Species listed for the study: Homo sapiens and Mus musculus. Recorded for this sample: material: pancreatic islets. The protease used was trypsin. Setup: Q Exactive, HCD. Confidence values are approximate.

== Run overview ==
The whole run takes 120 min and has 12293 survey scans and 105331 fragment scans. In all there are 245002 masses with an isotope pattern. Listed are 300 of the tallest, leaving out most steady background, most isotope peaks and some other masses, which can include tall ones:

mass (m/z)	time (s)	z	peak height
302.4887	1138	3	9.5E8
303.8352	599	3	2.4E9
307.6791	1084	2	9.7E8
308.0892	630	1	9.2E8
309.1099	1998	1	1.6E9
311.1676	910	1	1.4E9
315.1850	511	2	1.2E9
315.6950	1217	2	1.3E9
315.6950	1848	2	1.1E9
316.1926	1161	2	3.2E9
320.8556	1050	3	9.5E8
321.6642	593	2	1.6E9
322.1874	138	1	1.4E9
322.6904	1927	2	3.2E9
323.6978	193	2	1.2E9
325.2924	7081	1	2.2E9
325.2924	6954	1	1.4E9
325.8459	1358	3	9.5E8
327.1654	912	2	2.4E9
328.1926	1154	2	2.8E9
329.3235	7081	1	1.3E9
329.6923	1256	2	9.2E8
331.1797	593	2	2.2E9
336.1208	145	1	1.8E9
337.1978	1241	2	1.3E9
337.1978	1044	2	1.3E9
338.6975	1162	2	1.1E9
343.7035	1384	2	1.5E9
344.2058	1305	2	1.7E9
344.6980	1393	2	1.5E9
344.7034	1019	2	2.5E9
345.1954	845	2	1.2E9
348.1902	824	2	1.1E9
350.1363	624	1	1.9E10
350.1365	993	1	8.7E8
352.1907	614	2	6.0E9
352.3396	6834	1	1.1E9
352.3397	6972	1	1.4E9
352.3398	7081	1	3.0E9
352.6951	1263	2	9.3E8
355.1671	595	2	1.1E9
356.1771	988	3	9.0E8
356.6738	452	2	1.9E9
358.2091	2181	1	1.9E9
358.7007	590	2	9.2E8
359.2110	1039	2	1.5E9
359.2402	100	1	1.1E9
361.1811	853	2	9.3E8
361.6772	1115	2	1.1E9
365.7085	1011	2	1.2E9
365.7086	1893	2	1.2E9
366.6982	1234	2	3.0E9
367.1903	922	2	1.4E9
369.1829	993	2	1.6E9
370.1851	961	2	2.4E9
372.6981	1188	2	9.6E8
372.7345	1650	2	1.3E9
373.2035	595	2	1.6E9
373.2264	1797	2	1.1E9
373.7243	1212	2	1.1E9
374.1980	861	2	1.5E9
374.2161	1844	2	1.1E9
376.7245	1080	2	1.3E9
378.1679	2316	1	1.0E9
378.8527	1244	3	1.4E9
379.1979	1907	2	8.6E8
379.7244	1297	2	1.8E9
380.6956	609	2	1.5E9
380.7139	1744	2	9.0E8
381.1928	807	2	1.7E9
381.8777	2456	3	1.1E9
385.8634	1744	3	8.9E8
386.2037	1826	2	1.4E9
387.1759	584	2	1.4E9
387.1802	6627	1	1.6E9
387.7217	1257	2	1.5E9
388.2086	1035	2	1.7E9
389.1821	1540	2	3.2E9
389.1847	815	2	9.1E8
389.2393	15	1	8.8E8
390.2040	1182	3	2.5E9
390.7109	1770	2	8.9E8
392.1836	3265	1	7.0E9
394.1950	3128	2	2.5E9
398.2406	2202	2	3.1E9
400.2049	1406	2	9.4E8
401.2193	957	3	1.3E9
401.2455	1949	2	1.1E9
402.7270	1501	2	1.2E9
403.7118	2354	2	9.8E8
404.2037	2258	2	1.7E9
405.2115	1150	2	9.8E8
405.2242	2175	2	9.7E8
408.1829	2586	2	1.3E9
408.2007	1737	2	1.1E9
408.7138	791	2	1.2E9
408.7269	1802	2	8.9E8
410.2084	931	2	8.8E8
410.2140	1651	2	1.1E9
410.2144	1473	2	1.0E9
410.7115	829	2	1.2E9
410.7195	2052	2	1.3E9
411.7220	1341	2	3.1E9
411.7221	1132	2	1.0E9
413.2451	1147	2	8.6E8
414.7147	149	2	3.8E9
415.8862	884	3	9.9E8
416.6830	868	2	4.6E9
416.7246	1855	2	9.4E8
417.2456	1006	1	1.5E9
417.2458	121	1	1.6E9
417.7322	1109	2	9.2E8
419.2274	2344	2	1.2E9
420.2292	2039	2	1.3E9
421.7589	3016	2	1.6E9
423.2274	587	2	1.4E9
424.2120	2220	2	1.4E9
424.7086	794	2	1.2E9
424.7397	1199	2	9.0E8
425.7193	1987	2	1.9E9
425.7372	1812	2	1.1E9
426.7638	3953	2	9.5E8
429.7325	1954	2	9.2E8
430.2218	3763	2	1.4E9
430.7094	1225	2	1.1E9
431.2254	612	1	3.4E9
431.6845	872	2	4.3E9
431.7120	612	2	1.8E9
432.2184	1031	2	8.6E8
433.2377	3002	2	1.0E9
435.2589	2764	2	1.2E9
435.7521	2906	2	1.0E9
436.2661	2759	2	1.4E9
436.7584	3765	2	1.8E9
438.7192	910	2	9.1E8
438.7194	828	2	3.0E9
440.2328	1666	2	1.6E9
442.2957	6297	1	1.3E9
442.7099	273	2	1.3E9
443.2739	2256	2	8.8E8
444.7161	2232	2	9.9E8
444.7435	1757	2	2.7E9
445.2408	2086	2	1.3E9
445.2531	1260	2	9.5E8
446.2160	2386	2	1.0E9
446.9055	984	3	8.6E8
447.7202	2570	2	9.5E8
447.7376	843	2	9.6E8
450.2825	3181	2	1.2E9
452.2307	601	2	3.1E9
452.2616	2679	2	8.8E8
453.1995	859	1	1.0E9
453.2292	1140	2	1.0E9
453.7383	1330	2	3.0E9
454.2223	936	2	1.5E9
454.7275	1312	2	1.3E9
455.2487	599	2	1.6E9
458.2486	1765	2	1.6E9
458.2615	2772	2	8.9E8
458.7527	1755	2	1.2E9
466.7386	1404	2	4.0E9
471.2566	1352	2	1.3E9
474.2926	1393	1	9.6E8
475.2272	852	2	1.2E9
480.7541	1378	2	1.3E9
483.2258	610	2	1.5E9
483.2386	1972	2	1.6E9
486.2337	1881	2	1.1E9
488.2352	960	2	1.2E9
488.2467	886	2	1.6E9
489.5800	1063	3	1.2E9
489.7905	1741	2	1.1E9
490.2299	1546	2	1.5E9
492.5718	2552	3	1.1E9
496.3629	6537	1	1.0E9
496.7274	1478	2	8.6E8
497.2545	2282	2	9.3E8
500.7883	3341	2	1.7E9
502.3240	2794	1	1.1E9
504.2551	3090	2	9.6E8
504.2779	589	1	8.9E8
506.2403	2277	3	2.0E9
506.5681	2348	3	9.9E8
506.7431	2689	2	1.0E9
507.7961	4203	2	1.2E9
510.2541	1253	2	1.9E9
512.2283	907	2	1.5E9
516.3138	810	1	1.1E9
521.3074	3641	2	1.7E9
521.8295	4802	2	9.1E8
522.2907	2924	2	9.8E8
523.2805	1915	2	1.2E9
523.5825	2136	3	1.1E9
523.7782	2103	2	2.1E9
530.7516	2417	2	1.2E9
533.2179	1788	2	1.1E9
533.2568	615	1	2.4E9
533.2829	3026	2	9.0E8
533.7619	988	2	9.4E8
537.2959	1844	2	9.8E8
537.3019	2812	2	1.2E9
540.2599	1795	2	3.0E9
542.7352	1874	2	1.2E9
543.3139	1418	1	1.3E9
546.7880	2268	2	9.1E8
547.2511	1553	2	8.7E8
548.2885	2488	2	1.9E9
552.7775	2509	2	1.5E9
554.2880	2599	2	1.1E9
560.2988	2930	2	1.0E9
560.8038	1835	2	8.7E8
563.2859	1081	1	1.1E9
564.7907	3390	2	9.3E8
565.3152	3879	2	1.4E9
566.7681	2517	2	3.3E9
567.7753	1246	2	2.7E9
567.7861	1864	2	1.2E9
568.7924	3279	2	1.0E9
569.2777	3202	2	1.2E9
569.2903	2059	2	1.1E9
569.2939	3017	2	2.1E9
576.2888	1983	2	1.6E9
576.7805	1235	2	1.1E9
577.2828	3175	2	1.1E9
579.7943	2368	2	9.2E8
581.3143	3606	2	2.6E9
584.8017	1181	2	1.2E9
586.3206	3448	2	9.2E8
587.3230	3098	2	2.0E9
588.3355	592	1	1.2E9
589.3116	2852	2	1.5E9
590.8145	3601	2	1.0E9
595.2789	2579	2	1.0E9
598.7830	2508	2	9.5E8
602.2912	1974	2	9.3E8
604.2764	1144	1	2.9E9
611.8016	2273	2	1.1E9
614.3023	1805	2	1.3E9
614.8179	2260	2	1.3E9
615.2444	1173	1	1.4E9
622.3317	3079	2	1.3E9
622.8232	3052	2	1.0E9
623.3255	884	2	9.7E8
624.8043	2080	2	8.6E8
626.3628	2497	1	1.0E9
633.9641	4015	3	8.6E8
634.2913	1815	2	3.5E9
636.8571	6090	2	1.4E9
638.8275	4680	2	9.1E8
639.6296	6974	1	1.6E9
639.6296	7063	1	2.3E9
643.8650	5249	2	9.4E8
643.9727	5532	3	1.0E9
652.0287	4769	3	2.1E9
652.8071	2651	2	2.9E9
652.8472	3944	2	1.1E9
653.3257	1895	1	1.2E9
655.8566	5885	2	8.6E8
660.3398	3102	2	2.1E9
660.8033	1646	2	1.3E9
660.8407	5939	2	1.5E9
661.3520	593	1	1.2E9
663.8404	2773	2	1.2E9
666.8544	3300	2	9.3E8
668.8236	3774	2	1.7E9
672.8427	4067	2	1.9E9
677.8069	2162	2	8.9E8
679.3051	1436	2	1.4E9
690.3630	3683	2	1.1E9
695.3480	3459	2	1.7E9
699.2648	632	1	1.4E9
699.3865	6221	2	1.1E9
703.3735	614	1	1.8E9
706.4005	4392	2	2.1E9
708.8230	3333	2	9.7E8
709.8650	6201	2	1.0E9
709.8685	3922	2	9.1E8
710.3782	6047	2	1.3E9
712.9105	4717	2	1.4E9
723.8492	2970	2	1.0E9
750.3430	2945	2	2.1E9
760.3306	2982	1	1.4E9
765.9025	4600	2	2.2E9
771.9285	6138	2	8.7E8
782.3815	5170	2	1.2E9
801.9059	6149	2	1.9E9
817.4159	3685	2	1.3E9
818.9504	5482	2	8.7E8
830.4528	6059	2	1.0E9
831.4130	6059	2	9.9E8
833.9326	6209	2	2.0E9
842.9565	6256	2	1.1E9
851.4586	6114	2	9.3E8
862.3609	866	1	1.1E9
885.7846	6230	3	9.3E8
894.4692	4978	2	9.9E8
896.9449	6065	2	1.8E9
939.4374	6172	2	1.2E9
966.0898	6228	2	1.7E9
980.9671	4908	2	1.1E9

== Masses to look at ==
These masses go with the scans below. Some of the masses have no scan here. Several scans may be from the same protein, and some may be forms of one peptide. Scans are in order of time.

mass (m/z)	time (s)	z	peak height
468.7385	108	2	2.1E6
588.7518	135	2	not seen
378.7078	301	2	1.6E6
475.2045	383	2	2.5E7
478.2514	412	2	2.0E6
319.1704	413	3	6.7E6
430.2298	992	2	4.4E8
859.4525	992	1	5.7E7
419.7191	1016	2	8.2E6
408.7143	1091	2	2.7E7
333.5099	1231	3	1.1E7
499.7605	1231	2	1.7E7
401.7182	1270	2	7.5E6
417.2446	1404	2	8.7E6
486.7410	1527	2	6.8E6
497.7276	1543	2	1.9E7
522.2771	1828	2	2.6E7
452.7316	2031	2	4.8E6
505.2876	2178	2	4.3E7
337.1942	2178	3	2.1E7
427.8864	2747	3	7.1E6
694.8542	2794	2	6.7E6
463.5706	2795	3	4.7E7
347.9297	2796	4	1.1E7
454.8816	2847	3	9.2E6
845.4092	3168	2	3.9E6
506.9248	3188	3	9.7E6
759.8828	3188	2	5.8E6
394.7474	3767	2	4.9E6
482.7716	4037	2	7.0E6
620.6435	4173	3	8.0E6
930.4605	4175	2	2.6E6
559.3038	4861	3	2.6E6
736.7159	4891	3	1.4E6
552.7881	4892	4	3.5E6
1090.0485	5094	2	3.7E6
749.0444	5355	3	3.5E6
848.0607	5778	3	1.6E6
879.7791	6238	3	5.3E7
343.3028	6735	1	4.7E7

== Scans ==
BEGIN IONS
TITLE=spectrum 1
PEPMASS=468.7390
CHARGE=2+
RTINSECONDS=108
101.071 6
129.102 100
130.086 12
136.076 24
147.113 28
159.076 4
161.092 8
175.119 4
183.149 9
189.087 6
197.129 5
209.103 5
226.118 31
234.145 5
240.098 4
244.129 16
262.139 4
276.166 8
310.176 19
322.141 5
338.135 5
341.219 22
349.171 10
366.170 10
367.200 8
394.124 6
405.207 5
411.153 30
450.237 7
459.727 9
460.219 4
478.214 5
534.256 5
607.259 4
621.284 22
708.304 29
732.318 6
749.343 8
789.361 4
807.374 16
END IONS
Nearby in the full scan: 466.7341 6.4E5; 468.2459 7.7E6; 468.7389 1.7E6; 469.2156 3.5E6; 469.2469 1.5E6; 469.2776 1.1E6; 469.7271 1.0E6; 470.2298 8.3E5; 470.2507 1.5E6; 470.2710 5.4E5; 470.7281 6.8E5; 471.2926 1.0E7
Peptide matches: {"KVTEESDK isolated at M+1": 0.99}
Peaks accounted for: y1-18 (129.102) | y1-17 (130.086) | y1 (147.113) | y2-18 (244.129) | y2 (262.139) | y3 (349.171) | precursor-17^2 (459.727) | y4 (478.214) | y5 (607.259) | y6 (708.304) | b7 (789.361) | y7 (807.374)

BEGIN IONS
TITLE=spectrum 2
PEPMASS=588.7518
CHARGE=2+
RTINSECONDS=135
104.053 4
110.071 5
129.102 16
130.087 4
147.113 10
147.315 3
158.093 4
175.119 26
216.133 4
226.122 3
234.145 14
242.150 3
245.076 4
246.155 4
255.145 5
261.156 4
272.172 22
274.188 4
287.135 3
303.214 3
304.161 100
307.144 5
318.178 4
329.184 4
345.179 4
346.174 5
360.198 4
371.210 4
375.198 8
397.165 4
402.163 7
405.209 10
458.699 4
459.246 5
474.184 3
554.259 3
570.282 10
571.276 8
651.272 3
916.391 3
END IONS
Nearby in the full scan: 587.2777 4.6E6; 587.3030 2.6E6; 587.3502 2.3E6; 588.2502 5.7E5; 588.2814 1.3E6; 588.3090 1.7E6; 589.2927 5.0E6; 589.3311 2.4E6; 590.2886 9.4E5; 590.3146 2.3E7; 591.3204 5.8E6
Peptide matches: {"MQHQSQEC[Carbamidomethyl]K isolated at M+1": 0.85, "something unlisted": 0.15}
Peaks accounted for: immonium M (104.053) | immonium H (110.071) | y1-18 (129.102) | y1-17 (130.087) | y1 (147.113) | y2 (307.144) | b3 (397.165) | y7^2 (458.699) | y5 (651.272) | y7 (916.391)

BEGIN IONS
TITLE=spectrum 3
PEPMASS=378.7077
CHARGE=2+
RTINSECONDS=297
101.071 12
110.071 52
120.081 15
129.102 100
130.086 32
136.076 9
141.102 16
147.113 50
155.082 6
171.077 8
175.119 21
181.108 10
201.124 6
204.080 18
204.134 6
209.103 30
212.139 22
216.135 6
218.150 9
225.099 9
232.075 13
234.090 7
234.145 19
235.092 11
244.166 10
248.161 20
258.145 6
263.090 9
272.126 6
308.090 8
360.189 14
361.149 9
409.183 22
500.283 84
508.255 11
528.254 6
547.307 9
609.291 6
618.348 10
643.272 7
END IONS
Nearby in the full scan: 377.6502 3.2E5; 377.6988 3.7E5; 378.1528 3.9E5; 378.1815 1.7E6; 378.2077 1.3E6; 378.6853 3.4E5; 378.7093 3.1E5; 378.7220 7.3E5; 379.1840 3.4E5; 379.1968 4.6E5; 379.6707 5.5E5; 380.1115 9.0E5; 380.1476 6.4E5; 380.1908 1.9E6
Peptide matches: {"HAAEVTK isolated at M+1": 0.95}
Peaks accounted for: immonium H (110.071) | y1-18 (129.102) | y1-17 (130.086) | y1 (147.113) | a2 (181.108) | b2 (209.103) | y2 (248.161) | AAE internal (272.126) | b4 (409.183) | b5 (508.255) | y5 (547.307) | b6 (609.291) | y6 (618.348)

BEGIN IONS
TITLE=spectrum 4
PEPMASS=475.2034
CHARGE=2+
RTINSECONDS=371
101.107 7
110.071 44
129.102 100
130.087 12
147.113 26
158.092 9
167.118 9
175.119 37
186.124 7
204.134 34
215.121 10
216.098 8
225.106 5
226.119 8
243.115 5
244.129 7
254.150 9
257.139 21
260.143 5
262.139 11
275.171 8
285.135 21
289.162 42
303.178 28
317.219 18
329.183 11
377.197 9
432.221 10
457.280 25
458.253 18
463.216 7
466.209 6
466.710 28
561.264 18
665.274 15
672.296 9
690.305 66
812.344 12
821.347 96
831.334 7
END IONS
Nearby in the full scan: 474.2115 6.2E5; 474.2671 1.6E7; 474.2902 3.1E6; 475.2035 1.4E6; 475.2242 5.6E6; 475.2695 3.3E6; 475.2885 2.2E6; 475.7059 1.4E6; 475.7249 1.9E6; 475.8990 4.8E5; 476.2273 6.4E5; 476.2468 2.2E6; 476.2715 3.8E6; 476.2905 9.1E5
Peptide matches: {"HFSDSNDK": 0.99}
Peaks accounted for: immonium K (101.107) | immonium H (110.071) | y1-18 (129.102) | y1-17 (130.087) | y1 (147.113) | y2-18 (244.129) | a2 (257.139) | y2 (262.139) | b2 (285.135) | y4 (463.216) | y6 (665.274) | y7 (812.344)
Probably mixed in: KMEEEQR, 2+, precursor 475.22. Ions: y1 (175.119) | b2 (260.143) | y2 (303.178) | y3 (432.221) | y4 (561.264) | y5 (690.305) | y6 (821.347)

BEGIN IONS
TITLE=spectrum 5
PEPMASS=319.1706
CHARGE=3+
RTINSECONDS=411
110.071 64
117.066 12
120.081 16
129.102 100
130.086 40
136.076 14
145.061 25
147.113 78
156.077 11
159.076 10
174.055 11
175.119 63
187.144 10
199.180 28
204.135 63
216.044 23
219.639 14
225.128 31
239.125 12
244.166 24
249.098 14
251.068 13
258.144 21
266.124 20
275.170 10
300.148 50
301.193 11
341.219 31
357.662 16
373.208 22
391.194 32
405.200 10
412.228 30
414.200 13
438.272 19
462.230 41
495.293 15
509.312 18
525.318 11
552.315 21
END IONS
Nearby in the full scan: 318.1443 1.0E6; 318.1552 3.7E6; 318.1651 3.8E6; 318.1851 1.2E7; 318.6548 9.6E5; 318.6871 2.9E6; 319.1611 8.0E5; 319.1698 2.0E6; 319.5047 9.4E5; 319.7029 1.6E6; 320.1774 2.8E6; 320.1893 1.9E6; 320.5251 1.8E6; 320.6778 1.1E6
Peptide matches: {"KLDHATDR": 0.99}
Peaks accounted for: immonium H (110.071) | y1 (175.119) | b4-17^2 (239.125) | y5^2 (300.148) | y6^2 (357.662) | y3 (391.194) | y7-18^2 (405.200) | y7^2 (414.200) | y4 (462.230)

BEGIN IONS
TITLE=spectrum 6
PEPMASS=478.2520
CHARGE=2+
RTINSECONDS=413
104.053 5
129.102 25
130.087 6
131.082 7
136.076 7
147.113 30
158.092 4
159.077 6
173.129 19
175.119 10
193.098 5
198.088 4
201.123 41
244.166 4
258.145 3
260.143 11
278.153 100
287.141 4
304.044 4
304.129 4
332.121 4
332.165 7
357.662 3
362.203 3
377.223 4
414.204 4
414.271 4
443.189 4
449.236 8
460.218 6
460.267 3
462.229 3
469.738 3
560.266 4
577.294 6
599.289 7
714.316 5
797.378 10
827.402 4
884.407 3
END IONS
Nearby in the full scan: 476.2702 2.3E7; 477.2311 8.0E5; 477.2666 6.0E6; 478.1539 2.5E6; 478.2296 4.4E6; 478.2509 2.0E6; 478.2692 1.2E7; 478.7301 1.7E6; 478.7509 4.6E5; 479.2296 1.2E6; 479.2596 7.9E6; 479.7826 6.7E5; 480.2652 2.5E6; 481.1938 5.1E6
Same neutral mass as scan 5, in a different charge state and at about the same time. Shared peaks include that scan's y1, y4, y6^2 and y7^2.
Peptide matches: {"KLDHATDR": 0.90}
Peaks accounted for: y1-17 (158.092) | y1 (175.119) | y6^2 (357.662) | y7^2 (414.204) | y4 (462.229) | precursor-17^2 (469.738) | y5 (599.289) | y6 (714.316) | y7 (827.402)
Probably mixed in: ASGYQSSQK, 2+, precursor 478.23. Ions: y1 (147.113) | b2 (159.077) | y3 (362.203) | y4 (449.236) | y5 (577.294) | y7 (797.378) | y8 (884.407)

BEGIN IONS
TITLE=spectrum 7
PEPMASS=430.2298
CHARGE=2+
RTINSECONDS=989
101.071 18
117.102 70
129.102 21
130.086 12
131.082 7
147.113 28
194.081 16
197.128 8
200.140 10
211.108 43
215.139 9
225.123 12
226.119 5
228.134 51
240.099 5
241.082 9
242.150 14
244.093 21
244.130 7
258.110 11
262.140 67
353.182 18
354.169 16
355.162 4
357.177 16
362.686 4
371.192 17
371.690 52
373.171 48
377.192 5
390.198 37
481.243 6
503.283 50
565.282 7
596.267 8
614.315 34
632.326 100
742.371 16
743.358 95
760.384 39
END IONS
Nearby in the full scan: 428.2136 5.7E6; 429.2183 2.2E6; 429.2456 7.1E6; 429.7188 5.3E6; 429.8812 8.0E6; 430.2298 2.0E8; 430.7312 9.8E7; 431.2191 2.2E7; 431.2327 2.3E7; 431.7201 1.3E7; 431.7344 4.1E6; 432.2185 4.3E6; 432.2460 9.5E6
Peptide matches: {"VQELQDK": 0.99}
Peaks accounted for: immonium Q (101.071) | y1-18 (129.102) | y1-17 (130.086) | y1 (147.113) | a2 (200.140) | b2-17 (211.108) | b2 (228.134) | QE-18 internal (240.099) | LQ internal (242.150) | QD internal (244.093) | y2-18 (244.130) | QE internal (258.110) | y2 (262.140) | QEL-18 internal (353.182) | b3 (357.177) | QEL internal (371.192) | y6-18^2 (371.690) | y3-17 (373.171) | y3 (390.198) | y4 (503.283) | y5-18 (614.315) | y5 (632.326) | y6-18 (742.371) | y6-17 (743.358) | y6 (760.384)

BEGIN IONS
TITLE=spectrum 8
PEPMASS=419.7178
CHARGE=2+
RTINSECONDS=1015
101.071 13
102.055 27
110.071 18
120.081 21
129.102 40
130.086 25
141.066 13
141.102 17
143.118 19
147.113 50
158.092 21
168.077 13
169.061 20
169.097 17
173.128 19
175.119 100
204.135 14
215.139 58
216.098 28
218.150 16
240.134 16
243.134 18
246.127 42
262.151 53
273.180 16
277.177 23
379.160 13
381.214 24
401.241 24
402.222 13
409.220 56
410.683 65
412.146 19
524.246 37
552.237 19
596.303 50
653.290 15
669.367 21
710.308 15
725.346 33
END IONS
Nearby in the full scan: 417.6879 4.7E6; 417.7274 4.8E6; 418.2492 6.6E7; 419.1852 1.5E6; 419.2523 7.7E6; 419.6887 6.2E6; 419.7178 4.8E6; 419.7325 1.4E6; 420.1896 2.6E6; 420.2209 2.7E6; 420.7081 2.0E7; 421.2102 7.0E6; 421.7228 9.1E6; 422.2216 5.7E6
Peptide matches: {"LESQYAK": 0.99}
Peaks accounted for: immonium Q (101.071) | immonium E (102.055) | y1-18 (129.102) | y1-17 (130.086) | y1 (147.113) | a2 (215.139) | y2 (218.150) | b2 (243.134) | SQY internal (379.160) | y3 (381.214) | y5 (596.303) | y6 (725.346)

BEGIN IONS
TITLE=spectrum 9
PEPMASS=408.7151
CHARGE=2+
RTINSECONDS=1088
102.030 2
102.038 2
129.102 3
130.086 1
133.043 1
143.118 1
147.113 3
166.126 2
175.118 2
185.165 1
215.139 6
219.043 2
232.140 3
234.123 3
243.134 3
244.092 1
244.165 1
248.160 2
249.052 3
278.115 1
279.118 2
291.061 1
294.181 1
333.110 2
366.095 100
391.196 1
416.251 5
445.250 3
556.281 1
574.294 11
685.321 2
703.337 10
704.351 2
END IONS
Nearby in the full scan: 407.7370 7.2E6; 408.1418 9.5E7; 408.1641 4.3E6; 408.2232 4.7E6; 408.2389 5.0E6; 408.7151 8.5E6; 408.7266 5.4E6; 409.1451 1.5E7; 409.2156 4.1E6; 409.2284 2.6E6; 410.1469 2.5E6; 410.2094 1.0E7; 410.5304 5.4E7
Peptide matches: {"IEENVGR": 0.98}
Peaks accounted for: y1 (175.118) | a2 (215.139) | y2 (232.140) | b2 (243.134) | y4 (445.250) | y5-18 (556.281) | y5 (574.294) | y6-18 (685.321) | y6 (703.337)

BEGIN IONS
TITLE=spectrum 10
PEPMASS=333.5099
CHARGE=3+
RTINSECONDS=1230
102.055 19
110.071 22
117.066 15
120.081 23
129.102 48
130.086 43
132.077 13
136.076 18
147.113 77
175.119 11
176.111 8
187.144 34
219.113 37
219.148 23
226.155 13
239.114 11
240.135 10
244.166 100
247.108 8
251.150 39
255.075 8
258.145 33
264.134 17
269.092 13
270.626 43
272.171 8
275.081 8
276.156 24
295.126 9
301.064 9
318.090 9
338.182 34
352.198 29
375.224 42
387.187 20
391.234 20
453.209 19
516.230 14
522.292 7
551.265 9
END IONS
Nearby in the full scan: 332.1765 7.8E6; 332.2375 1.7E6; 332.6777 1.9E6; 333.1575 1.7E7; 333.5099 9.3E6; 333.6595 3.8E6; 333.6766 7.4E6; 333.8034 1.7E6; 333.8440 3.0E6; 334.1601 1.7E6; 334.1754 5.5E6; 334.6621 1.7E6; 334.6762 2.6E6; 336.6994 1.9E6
Peptide matches: {"LHTLEEEK": 0.98}
Peaks accounted for: immonium E (102.055) | immonium H (110.071) | y1-18 (129.102) | y1-17 (130.086) | y1 (147.113) | b2 (251.150) | y2-18 (258.145) | y2 (276.156) | b3 (352.198) | y3-18 (387.187) | y4-18 (516.230)

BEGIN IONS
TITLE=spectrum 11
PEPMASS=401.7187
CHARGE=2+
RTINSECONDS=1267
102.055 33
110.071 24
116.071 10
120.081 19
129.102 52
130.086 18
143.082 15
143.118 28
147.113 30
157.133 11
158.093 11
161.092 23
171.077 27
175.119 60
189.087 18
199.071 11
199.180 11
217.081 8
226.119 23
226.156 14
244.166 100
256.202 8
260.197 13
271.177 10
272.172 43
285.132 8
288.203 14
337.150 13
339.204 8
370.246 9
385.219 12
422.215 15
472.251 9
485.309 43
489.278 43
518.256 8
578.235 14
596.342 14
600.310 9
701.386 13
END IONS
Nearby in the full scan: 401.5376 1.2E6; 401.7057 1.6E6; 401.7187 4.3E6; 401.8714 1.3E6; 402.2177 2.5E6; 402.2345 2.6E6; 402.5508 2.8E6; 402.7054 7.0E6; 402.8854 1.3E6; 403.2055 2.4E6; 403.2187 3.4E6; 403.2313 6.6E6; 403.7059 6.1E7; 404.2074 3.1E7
Peptide matches: {"TSEPQLK": 0.99}
Peaks accounted for: immonium E (102.055) | y1-18 (129.102) | y1-17 (130.086) | y1 (147.113) | a2 (161.092) | b2-18 (171.077) | b2 (189.087) | y2 (260.197) | PQL internal (339.204) | y3-18 (370.246) | y4 (485.309) | y5-18 (596.342) | y6 (701.386)

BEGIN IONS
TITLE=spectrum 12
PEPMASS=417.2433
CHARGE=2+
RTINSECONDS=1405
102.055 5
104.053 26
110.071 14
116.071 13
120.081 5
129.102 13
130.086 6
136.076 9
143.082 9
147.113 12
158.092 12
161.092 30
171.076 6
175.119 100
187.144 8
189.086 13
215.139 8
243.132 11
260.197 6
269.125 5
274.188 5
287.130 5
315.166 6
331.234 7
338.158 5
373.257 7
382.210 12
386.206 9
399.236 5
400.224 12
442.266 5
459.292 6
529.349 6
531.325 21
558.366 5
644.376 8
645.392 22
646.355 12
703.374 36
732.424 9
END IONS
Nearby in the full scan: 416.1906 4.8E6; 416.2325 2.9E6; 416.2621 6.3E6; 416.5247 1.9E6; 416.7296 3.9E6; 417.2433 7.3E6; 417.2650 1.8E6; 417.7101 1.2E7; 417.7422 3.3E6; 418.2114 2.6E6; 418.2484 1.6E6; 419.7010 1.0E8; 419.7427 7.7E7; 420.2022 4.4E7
Peptide matches: {"TSSVQALK": 0.90}
Peaks accounted for: y1-18 (129.102) | y1-17 (130.086) | y1 (147.113) | a2 (161.092) | b2-18 (171.076) | b2 (189.086) | y2 (260.197) | SVQ internal (315.166) | y3 (331.234) | SVQA internal (386.206) | y4-17 (442.266) | y4 (459.292) | y6 (645.392) | y7 (732.424)

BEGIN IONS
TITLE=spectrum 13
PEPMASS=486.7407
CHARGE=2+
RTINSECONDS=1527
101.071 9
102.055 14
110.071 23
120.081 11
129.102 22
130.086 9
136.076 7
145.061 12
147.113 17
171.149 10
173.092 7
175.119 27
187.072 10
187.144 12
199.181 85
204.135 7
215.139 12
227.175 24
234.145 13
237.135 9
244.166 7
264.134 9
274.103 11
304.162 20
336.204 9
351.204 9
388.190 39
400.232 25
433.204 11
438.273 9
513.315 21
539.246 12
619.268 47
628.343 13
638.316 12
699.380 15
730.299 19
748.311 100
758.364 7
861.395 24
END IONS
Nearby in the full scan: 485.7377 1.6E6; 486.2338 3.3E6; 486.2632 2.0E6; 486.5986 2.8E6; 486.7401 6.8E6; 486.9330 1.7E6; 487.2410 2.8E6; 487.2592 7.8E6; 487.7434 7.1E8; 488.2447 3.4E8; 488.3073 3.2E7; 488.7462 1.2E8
Peptide matches: {"SGEADLGPAR": 0.99}
Peaks accounted for: immonium E (102.055) | b2 (145.061) | y1 (175.119) | b3 (274.103) | y4 (400.232) | y5 (513.315) | y6 (628.343) | y7 (699.380)

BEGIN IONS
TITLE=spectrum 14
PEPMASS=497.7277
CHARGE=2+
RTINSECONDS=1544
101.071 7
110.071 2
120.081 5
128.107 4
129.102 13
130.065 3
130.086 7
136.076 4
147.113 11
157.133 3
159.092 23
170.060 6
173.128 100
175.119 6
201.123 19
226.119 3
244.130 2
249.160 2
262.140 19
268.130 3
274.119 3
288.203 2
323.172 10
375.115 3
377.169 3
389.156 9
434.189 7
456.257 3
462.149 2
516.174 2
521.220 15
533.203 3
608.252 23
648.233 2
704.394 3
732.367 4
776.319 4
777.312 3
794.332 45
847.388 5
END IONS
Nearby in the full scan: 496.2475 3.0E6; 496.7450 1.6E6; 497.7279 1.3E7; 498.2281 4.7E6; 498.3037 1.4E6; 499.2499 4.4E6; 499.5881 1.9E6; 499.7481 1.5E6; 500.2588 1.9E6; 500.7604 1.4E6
Peptide matches: {"TVWSSGDDK": 0.99}
Peaks accounted for: y1-18 (129.102) | y1-17 (130.086) | y1 (147.113) | immonium W (159.092) | a2 (173.128) | b2 (201.123) | y2-18 (244.130) | y2 (262.140) | WS internal (274.119) | SGDD internal (375.115) | y3 (377.169) | y7-17^2 (389.156) | y4 (434.189) | y5 (521.220) | y6 (608.252) | y7-18 (776.319) | y7-17 (777.312) | y7 (794.332)

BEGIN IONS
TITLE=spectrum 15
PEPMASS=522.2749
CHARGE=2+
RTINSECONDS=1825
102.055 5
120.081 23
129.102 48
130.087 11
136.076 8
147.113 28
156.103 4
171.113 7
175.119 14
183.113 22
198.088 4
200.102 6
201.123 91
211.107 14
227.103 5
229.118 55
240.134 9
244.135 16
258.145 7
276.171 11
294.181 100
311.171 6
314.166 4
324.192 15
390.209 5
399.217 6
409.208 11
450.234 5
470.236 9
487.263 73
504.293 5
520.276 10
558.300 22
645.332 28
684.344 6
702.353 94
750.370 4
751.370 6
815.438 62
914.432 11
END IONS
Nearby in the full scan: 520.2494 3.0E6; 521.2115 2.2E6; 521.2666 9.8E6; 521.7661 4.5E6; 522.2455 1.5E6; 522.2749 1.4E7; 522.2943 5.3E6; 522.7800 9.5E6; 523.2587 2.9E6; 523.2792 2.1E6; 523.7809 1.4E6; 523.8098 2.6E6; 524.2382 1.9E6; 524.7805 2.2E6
Peptide matches: {"EVLGSAPSGAR": 0.90}
Peaks accounted for: a1 (102.055) | LG internal (171.113) | y1 (175.119) | a2 (201.123) | b2-18 (211.107) | b2 (229.118) | LGS-18 internal (240.134) | y5^2 (244.135) | LGS internal (258.145) | y7-18^2 (314.166) | b3-18 (324.192) | y4 (390.209) | y5-17 (470.236) | y5 (487.263) | y6 (558.300) | y7 (645.332) | y8-18 (684.344) | y8 (702.353) | y9 (815.438)

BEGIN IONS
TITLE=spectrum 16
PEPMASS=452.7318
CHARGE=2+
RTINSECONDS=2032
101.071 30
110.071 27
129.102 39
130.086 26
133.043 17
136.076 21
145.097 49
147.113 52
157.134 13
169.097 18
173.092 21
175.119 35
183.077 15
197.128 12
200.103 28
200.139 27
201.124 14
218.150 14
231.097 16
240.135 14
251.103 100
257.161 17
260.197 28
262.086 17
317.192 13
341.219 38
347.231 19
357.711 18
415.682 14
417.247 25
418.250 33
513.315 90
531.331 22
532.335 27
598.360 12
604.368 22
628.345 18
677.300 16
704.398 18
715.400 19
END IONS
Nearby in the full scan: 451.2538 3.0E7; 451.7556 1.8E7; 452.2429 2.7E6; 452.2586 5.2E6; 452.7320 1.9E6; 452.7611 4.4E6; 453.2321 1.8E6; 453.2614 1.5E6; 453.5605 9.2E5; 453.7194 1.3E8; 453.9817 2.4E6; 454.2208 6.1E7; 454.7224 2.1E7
Peptide matches: {"C[Carbamidomethyl]EQLNLK": 0.90}
Peaks accounted for: immonium Q (101.071) | y1-18 (129.102) | y1-17 (130.086) | a1 (133.043) | y1 (147.113) | y2 (260.197) | a2 (262.086) | y5-17 (598.360)

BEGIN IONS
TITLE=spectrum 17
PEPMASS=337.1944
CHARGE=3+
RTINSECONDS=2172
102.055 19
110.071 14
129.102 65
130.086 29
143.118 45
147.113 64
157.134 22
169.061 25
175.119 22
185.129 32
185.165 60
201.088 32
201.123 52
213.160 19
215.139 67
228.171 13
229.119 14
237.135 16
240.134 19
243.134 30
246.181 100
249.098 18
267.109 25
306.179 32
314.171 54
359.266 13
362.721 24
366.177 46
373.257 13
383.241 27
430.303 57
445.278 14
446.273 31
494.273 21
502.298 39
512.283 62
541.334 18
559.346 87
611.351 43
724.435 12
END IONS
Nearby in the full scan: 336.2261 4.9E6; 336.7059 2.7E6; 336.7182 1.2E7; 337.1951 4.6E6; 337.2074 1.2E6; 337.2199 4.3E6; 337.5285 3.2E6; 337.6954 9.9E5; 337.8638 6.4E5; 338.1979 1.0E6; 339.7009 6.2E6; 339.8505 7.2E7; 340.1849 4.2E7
Peptide matches: {"EGVLVEHVK": 0.99}
Peaks accounted for: a1 (102.055) | immonium H (110.071) | y1-18 (129.102) | y1-17 (130.086) | y1 (147.113) | b2-18 (169.061) | y2-18 (228.171) | y2 (246.181) | y5^2 (306.179) | y6^2 (362.721) | VEH internal (366.177) | y3 (383.241) | y4-18 (494.273) | y4 (512.283) | y5 (611.351) | y6 (724.435)

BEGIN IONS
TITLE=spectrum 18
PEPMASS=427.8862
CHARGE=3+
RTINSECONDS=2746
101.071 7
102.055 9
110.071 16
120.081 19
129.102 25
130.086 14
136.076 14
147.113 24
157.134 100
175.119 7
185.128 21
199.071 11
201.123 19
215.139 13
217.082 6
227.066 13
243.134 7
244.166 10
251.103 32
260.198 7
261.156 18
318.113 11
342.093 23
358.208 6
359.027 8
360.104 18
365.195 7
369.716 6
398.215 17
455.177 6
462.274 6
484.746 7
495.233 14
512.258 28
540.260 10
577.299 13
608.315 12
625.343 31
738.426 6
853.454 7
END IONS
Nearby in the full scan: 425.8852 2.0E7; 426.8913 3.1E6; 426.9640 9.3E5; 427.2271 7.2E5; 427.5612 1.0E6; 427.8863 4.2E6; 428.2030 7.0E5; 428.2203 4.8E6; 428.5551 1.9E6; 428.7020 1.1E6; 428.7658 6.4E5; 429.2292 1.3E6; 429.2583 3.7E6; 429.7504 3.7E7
Peptide matches: {"ALEDDIINHNK": 0.99}
Peaks accounted for: immonium E (102.055) | immonium H (110.071) | y1-18 (129.102) | y1-17 (130.086) | y1 (147.113) | a2 (157.134) | b2 (185.128) | LE-28 internal (215.139) | LE internal (243.134) | y2 (261.156) | EDD-18 internal (342.093) | EDD internal (360.104) | INH internal (365.195) | y6^2 (369.716) | y3 (398.215) | y8^2 (484.746) | y4-17 (495.233) | y4 (512.258) | y9-18^2 (540.260) | y5-17 (608.315) | y5 (625.343) | y6 (738.426) | y7 (853.454)

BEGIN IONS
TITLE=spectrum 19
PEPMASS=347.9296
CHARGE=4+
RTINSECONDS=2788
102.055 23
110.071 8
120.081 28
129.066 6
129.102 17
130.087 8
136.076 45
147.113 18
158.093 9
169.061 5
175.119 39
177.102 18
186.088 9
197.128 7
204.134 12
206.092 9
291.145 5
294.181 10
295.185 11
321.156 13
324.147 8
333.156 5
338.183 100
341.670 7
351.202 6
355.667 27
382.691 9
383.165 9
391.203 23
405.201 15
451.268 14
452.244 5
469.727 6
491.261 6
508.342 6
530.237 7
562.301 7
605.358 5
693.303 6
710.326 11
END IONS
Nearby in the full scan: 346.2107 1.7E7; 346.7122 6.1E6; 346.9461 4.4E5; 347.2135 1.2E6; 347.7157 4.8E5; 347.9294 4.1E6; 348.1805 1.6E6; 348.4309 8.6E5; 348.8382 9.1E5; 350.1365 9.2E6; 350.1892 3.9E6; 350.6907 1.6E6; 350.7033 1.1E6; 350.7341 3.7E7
Peptide matches: {"KWHEEVEIYR": 0.99}
Peaks accounted for: immonium E (102.055) | immonium H (110.071) | immonium Y (136.076) | b2^2 (158.093) | y1 (175.119) | b4^2 (291.145) | y2-17 (321.156) | WH internal (324.147) | y2 (338.183) | b5^2 (355.667) | b6^2 (405.201) | y3 (451.268) | b3 (452.244) | b7^2 (469.727) | y4-18 (562.301) | b5-17 (693.303) | b5 (710.326)

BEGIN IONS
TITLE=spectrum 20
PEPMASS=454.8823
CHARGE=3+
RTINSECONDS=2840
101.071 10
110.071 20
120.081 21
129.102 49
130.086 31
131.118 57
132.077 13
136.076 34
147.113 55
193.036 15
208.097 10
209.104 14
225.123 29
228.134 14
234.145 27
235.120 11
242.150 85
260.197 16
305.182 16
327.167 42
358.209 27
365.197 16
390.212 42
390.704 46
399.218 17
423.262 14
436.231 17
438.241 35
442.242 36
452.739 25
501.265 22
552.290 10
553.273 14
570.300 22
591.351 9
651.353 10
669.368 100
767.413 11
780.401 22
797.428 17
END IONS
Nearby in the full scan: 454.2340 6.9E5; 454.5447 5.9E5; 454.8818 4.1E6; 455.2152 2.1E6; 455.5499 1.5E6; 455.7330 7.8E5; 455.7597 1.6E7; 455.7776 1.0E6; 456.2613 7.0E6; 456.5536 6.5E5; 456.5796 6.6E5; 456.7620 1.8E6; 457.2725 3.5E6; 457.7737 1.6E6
Peptide matches: {"NC[Carbamidomethyl]SPHMNVYLK": 0.99}
Peaks accounted for: immonium H (110.071) | y1-18 (129.102) | y1-17 (130.086) | immonium Y (136.076) | y1 (147.113) | y2 (260.197) | y3 (423.262) | y7^2 (452.739) | y8^2 (501.265) | y6 (767.413)

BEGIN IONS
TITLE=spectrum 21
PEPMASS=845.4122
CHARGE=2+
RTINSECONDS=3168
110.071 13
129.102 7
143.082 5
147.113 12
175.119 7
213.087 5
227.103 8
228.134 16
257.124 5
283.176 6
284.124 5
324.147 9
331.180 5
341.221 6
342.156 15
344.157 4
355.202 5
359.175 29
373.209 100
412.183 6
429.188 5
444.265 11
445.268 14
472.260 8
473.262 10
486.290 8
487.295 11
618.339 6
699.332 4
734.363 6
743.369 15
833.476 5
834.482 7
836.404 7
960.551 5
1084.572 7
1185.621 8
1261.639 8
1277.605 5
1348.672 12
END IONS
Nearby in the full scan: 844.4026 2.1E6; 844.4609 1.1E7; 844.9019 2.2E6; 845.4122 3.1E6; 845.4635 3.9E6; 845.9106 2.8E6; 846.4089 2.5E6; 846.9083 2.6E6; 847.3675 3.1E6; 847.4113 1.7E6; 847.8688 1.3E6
Peptide matches: {"GFHSGEDSGLITTAAAR": 0.90}
Peaks accounted for: immonium H (110.071) | y1 (175.119) | b3-18 (324.147) | b3 (342.156) | b4 (429.188) | y15-18^2 (734.363) | y15^2 (743.369) | precursor-18^2 (836.404) | y10 (960.551) | y13 (1261.639) | y14 (1348.672)

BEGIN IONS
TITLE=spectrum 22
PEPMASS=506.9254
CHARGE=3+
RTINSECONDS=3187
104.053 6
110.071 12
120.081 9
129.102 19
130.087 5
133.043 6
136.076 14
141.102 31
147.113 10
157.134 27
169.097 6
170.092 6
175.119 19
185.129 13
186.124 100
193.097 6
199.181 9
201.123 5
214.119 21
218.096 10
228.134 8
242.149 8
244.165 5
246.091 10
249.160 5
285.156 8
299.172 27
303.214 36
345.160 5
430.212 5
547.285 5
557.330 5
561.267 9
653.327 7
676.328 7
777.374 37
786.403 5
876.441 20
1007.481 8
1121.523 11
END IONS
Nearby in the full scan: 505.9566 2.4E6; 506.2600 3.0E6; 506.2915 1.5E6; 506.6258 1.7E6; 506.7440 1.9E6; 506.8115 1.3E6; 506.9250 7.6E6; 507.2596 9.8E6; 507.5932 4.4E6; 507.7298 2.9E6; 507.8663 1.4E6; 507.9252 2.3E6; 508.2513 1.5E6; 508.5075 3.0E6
Peptide matches: {"[Carbamidomethyl]-GVAINMVTEEDKR": 0.65, "something unlisted": 0.35}
Peaks accounted for: immonium M (104.053) | AI-28 internal (157.134) | y1 (175.119) | AI internal (185.129) | a2 (186.124) | VT internal (201.123) | b2 (214.119) | NM-28 internal (218.096) | IN internal (228.134) | NM internal (246.091) | b3 (285.156) | AIN internal (299.172) | y2 (303.214) | NMV internal (345.160) | y7-17^2 (430.212) | y4 (547.285) | y9^2 (561.267) | y11^2 (653.327) | y5 (676.328) | y6 (777.374) | y7 (876.441) | y8 (1007.481) | y9 (1121.523)

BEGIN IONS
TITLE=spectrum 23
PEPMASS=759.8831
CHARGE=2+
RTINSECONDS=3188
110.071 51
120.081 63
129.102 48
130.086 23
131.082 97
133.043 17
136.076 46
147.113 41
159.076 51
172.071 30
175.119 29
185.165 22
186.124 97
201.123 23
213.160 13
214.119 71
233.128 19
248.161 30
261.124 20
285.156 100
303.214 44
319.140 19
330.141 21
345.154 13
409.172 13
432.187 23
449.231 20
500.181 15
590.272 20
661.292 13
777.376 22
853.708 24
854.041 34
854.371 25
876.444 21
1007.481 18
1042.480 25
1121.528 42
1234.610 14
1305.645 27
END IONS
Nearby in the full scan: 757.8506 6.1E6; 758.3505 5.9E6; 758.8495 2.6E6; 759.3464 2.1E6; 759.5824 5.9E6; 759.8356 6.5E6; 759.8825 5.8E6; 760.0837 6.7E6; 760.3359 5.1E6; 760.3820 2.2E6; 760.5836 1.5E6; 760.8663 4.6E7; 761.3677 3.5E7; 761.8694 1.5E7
Peptide matches: {"[Carbamidomethyl]-GVAINMVTEEDKR": 0.60, "something unlisted": 0.40}
Peaks accounted for: y1 (175.119) | a2 (186.124) | b2 (214.119) | b3 (285.156) | y2 (303.214) | y6 (777.376) | y7 (876.444) | y8 (1007.481) | y9 (1121.528) | y10 (1234.610) | y11 (1305.645)

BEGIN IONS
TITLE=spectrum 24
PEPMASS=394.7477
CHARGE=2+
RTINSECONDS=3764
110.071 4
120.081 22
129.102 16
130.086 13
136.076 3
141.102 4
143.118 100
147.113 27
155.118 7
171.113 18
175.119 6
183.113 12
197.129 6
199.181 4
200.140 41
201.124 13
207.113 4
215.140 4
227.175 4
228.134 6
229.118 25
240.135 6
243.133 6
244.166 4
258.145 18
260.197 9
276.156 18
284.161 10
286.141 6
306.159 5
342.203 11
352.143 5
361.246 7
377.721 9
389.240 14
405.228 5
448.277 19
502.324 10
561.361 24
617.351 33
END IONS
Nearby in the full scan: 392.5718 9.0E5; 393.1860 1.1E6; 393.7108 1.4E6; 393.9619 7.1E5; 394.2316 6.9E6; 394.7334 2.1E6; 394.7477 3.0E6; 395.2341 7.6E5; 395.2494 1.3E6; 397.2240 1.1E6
Peptide matches: {"NLLSTLK": 0.45, "NLISTLK": 0.45, "NIISTLK": 0.10}
The I/L forms fit the peaks equally well.
Peaks accounted for (first sequence): y1-18 (129.102) | y1-17 (130.086) | y1 (147.113) | a2 (200.140) | b2 (228.134) | y2 (260.197) | y3 (361.246) | y4 (448.277) | y5 (561.361)

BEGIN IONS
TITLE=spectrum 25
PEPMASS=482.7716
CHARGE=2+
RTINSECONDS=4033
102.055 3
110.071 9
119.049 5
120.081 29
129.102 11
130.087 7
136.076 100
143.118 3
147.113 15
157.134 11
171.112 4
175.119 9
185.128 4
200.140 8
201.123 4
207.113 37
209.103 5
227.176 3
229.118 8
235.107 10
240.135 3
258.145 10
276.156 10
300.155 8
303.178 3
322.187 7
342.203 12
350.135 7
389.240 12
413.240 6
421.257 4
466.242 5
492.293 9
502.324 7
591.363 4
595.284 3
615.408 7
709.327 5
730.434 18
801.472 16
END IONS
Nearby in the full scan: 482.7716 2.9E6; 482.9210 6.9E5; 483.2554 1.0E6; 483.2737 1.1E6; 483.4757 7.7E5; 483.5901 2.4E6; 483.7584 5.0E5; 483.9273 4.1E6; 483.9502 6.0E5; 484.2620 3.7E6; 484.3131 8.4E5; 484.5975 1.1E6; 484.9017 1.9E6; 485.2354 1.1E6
Peptide matches: {"YADLLLEK": 0.99}
Peaks accounted for: immonium E (102.055) | y1-18 (129.102) | y1-17 (130.087) | immonium Y (136.076) | y1 (147.113) | DL-28 internal (201.123) | a2 (207.113) | LL internal (227.176) | DL internal (229.118) | b2 (235.107) | y2-18 (258.145) | y2 (276.156) | ADL internal (300.155) | DLL internal (342.203) | b3 (350.135) | y3 (389.240) | ADLL internal (413.240) | y4 (502.324) | y5 (615.408) | y6 (730.434) | y7 (801.472)
Probably mixed in: AHLVAVFNEYQR, 3+, precursor 482.92. Ions: y1 (175.119) | b2 (209.103) | y2 (303.178) | b3 (322.187) | b4 (421.257) | y3 (466.242) | b5 (492.293) | b6 (591.363) | y4 (595.284) | y5 (709.327)

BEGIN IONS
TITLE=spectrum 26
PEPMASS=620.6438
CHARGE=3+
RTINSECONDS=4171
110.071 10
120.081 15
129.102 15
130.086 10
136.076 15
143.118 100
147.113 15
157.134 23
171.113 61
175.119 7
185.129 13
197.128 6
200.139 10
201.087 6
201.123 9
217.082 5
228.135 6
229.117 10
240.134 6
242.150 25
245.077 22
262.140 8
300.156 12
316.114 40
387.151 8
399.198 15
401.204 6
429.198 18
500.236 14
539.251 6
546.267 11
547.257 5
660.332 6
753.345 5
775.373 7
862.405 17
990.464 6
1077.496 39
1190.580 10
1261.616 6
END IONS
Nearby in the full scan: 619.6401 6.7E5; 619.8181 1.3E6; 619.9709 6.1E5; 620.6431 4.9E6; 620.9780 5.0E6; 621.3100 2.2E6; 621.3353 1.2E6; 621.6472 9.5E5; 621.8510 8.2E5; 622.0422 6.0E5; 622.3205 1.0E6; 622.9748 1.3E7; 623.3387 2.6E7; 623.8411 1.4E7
Peptide matches: {"AVALDEAISQSTQFHDK": 0.99}
Peaks accounted for: immonium H (110.071) | immonium F (120.081) | y1-18 (129.102) | y1-17 (130.086) | a2 (143.118) | y1 (147.113) | AL-28 internal (157.134) | b2 (171.113) | AL internal (185.129) | EA internal (201.087) | IS internal (201.123) | DE-28 internal (217.082) | LD internal (229.117) | b3 (242.150) | DE internal (245.077) | y2 (262.140) | ALD internal (300.156) | DEA internal (316.114) | y3 (399.198) | EAIS internal (401.204) | ALDE internal (429.198) | y9^2 (539.251) | y4 (546.267) | y13^2 (753.345) | y6 (775.373) | y7 (862.405) | y8 (990.464) | y9 (1077.496) | y10 (1190.580) | y11 (1261.616)

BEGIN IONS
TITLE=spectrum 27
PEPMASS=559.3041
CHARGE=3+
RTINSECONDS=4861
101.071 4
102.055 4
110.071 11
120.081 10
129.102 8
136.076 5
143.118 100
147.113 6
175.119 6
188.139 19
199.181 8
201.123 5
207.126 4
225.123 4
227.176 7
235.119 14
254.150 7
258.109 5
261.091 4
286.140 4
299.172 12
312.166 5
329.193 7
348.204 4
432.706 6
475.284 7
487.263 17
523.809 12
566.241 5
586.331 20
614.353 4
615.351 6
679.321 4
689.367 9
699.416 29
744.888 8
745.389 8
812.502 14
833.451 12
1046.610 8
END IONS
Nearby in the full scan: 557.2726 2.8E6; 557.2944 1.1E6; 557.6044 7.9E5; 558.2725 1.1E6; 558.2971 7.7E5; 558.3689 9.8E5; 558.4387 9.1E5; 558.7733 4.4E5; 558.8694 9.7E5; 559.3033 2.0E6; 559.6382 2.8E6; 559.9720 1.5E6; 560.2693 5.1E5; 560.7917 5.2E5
Peptide matches: {"[Carbamidomethyl]-LQMEAPHIIVGTPGR": 0.70, "something unlisted": 0.30}
Peaks accounted for: immonium Q (101.071) | immonium E (102.055) | immonium H (110.071) | a1 (143.118) | y1 (175.119) | II-28 internal (199.181) | PH-28 internal (207.126) | II internal (227.176) | PH internal (235.119) | ME internal (261.091) | b2 (299.172) | y3-17 (312.166) | y3 (329.193) | PHI internal (348.204) | b7^2 (432.706) | y9^2 (475.284) | y5 (487.263) | y10^2 (523.809) | y6 (586.331) | y13^2 (689.367) | y7 (699.416) | y14-17^2 (744.888) | y14-17^2 M+1 (745.389) | y8 (812.502) | y10 (1046.610)

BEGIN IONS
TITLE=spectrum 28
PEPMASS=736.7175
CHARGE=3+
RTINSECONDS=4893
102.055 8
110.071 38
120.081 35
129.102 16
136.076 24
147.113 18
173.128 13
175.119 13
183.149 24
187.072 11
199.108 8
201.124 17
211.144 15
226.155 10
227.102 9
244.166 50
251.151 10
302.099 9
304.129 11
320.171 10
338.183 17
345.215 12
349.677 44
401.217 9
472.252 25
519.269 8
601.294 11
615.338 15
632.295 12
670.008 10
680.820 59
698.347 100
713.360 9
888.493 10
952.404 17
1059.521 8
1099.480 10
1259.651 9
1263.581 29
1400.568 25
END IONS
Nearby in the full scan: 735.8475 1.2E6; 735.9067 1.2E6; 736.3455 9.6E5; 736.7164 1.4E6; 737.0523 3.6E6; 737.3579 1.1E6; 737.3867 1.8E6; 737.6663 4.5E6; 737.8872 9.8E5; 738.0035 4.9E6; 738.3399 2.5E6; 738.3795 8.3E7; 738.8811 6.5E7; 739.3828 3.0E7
Peptide matches: {"VTHLFDVHSLEQQSEITPK": 0.90}
Peaks accounted for: immonium E (102.055) | immonium H (110.071) | immonium F (120.081) | y1-18 (129.102) | y1 (147.113) | a2 (173.128) | b2 (201.124) | y2-18 (226.155) | y2 (244.166) | b3-18 (320.171) | b3 (338.183) | y3 (345.215) | y17^3 (670.008) | b6 (713.360) | y11 (1259.651)

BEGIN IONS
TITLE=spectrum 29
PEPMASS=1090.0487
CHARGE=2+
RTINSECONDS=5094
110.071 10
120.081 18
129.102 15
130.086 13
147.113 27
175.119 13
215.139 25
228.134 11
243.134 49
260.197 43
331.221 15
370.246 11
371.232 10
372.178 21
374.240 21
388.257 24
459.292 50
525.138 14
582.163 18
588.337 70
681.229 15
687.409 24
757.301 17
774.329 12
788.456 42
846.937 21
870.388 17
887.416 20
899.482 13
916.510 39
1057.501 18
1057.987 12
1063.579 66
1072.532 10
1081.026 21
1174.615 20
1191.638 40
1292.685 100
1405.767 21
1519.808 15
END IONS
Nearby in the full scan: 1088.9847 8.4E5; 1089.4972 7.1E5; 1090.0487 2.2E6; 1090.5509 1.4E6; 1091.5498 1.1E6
Peptide matches: {"LEESSNNLTQFQTVEAQLK": 0.99}
Peaks accounted for: immonium F (120.081) | y1-18 (129.102) | y1-17 (130.086) | y1 (147.113) | a2 (215.139) | NL internal (228.134) | b2 (243.134) | y2 (260.197) | y3-18 (370.246) | y3-17 (371.232) | b3 (372.178) | y3 (388.257) | y4 (459.292) | y5 (588.337) | y6 (687.409) | b7-17 (757.301) | b7 (774.329) | y7 (788.456) | b8-17 (870.388) | b8 (887.416) | y8-17 (899.482) | y8 (916.510) | y9 (1063.579) | y10-17 (1174.615) | y10 (1191.638) | y11 (1292.685) | y12 (1405.767) | y13 (1519.808)

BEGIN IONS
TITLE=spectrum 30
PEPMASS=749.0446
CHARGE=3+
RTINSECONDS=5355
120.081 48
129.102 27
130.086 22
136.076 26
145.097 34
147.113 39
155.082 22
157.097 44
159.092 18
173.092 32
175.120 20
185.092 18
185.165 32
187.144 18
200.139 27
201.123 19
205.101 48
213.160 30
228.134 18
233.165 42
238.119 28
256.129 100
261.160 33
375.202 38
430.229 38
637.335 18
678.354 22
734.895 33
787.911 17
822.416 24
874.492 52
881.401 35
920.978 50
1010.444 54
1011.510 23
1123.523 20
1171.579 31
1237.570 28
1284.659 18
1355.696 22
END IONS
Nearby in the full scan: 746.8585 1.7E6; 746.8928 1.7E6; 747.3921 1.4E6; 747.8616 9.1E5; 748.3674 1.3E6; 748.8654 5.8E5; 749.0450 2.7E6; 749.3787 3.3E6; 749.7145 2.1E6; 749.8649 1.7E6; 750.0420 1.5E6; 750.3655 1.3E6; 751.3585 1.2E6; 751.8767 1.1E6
Peptide matches: {"ATTMGDTVLAIC[Carbamidomethyl]HPDSITTIK": 0.90}
Peaks accounted for: y1-18 (129.102) | y1-17 (130.086) | a2 (145.097) | y1 (147.113) | b2-18 (155.082) | b2 (173.092) | b3-18 (256.129) | y12^2 (678.354) | y13^2 (734.895) | y8 (874.492) | y17^2 (920.978) | y10 (1171.579) | y11 (1284.659) | y12 (1355.696)

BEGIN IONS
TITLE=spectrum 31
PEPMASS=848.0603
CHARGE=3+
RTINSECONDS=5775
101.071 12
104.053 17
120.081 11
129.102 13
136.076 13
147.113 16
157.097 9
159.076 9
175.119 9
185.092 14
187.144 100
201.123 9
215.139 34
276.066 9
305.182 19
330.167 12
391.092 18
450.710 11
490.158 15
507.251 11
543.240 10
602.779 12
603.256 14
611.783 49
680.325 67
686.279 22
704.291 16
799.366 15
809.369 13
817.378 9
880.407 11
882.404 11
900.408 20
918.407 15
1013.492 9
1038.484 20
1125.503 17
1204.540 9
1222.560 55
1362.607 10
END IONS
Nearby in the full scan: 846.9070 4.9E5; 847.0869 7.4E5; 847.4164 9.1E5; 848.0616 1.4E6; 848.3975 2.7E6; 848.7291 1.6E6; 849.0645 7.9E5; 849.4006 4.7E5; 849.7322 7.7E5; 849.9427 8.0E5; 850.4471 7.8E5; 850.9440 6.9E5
Peptide matches: {"TIDC[Carbamidomethyl]DVITLMGTPSGTAEPYDGTK": 0.99}
Peaks accounted for: immonium M (104.053) | y1-18 (129.102) | immonium Y (136.076) | y1 (147.113) | PS-28 internal (157.097) | GT internal (159.076) | PS internal (185.092) | a2 (187.144) | b2 (215.139) | DC[Carbamidomethyl] internal (276.066) | y3 (305.182) | b3 (330.167) | DC[Carbamidomethyl]D internal (391.092) | DC[Carbamidomethyl]DV internal (490.158) | PSGTAE internal (543.240) | y12-18^2 (602.779) | y12^2 (611.783) | y6 (680.325) | b6-18 (686.279) | b6 (704.291) | b7-18 (799.366) | y7 (809.369) | b7 (817.378) | y8 (880.407) | b8-18 (900.408) | b9-18 (1013.492) | y10 (1038.484) | y11 (1125.503) | y12-18 (1204.540) | y12 (1222.560) | y14-18 (1362.607)

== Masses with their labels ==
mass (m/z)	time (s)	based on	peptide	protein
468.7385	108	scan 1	KVTEESDK isolated at M+1	DST
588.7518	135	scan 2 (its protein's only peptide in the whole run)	MQHQSQEC[Carbamidomethyl]K isolated at M+1	USP30 (rests on one peptide)
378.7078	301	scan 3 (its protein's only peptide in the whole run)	HAAEVTK isolated at M+1	BNIP5 (rests on one peptide)
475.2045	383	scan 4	HFSDSNDK	ENPP4
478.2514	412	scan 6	KLDHATDR	DST
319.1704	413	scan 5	KLDHATDR	DST
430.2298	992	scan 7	VQELQDK	APOA1 of Bos taurus, a contaminant
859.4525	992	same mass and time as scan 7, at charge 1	VQELQDK	APOA1 of Bos taurus, a contaminant
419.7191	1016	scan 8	LESQYAK	DST
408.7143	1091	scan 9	IEENVGR	a variant or close relative of CADPS
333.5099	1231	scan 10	LHTLEEEK	SMC3
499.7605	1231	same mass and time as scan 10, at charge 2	LHTLEEEK	SMC3
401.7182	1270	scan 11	TSEPQLK	C11orf98
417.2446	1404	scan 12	TSSVQALK	DST
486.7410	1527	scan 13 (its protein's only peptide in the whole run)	SGEADLGPAR	BNIP5 (rests on one peptide)
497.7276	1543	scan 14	TVWSSGDDK	SPINT2
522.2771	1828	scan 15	EVLGSAPSGAR	CADPS
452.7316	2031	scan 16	C[Carbamidomethyl]EQLNLK	DST
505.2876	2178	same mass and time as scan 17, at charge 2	EGVLVEHVK	ENPP4
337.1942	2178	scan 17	EGVLVEHVK	ENPP4
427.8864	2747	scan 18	ALEDDIINHNK	DST
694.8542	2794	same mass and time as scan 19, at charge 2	KWHEEVEIYR	APOA1 of Bos taurus, a contaminant
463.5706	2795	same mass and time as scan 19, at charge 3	KWHEEVEIYR	APOA1 of Bos taurus, a contaminant
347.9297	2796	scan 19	KWHEEVEIYR	APOA1 of Bos taurus, a contaminant
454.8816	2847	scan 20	NC[Carbamidomethyl]SPHMNVYLK	ENPP4
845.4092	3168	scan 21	GFHSGEDSGLITTAAAR	DST
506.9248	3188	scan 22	[Carbamidomethyl]-GVAINMVTEEDKR (uncertain)	EIF4A1, if the peptide is right
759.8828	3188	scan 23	[Carbamidomethyl]-GVAINMVTEEDKR (uncertain)	EIF4A1, if the peptide is right
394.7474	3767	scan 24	NLLSTLK (I or L uncertain)	DST (or a close relative)
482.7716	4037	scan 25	YADLLLEK	CDC5L
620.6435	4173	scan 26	AVALDEAISQSTQFHDK	DST
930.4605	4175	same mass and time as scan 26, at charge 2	AVALDEAISQSTQFHDK	DST
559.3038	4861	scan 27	[Carbamidomethyl]-LQMEAPHIIVGTPGR (uncertain)	EIF4A1, if the peptide is right
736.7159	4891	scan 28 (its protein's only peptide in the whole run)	VTHLFDVHSLEQQSEITPK	USP30 (rests on one peptide)
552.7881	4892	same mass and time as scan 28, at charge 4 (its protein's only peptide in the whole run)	VTHLFDVHSLEQQSEITPK	USP30 (rests on one peptide)
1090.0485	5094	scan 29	LEESSNNLTQFQTVEAQLK	DST
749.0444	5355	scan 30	ATTMGDTVLAIC[Carbamidomethyl]HPDSITTIK	DST
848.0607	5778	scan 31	TIDC[Carbamidomethyl]DVITLMGTPSGTAEPYDGTK	BSDC1
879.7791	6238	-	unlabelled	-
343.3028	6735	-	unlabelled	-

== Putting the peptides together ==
- Scans 1, 5, 6, 8, 12, 16, 18, 21, 24, 26, 29 and 30: 11 peptides of Dystonin (DST, Q03001). These scans cover residues 680-686, 1210-1216, 3737-3743, 4017-4024, 4620-4638, 5546-5556, 6037-6053, 6337-6344, 6868-6875, 6982-7002 and 7461-7477 of its 7570 residues. 1 of the peptides could also come from a close relative.
- Scans 2 and 28: 2 peptides of Ubiquitin carboxyl-terminal hydrolase 30 (USP30, Q70CQ3). These scans cover residues 183-201 and 506-514 of its 517 residues.
- Scans 3 and 13: 2 peptides of Protein BNIP5 (BNIP5, P0C671). These scans cover residues 164-170 and 193-202 of its 652 residues.
- Scans 4, 17 and 20: 3 peptides of Bis(5'-adenosyl)-triphosphatase ENPP4 (ENPP4, Q9Y6X5). These scans cover residues 55-63, 101-108 and 286-296 of its 453 residues.
- Scans 7 and 19: 2 peptides of Apolipoprotein A-I (APOA1, P15497, Bos taurus), a common contaminant. These scans cover residues 130-139 and 157-163 of its 265 residues.
- Scans 9 and 15: 2 peptides of Calcium-dependent secretion activator 1 (CADPS, Q9ULU8) or of its close relatives.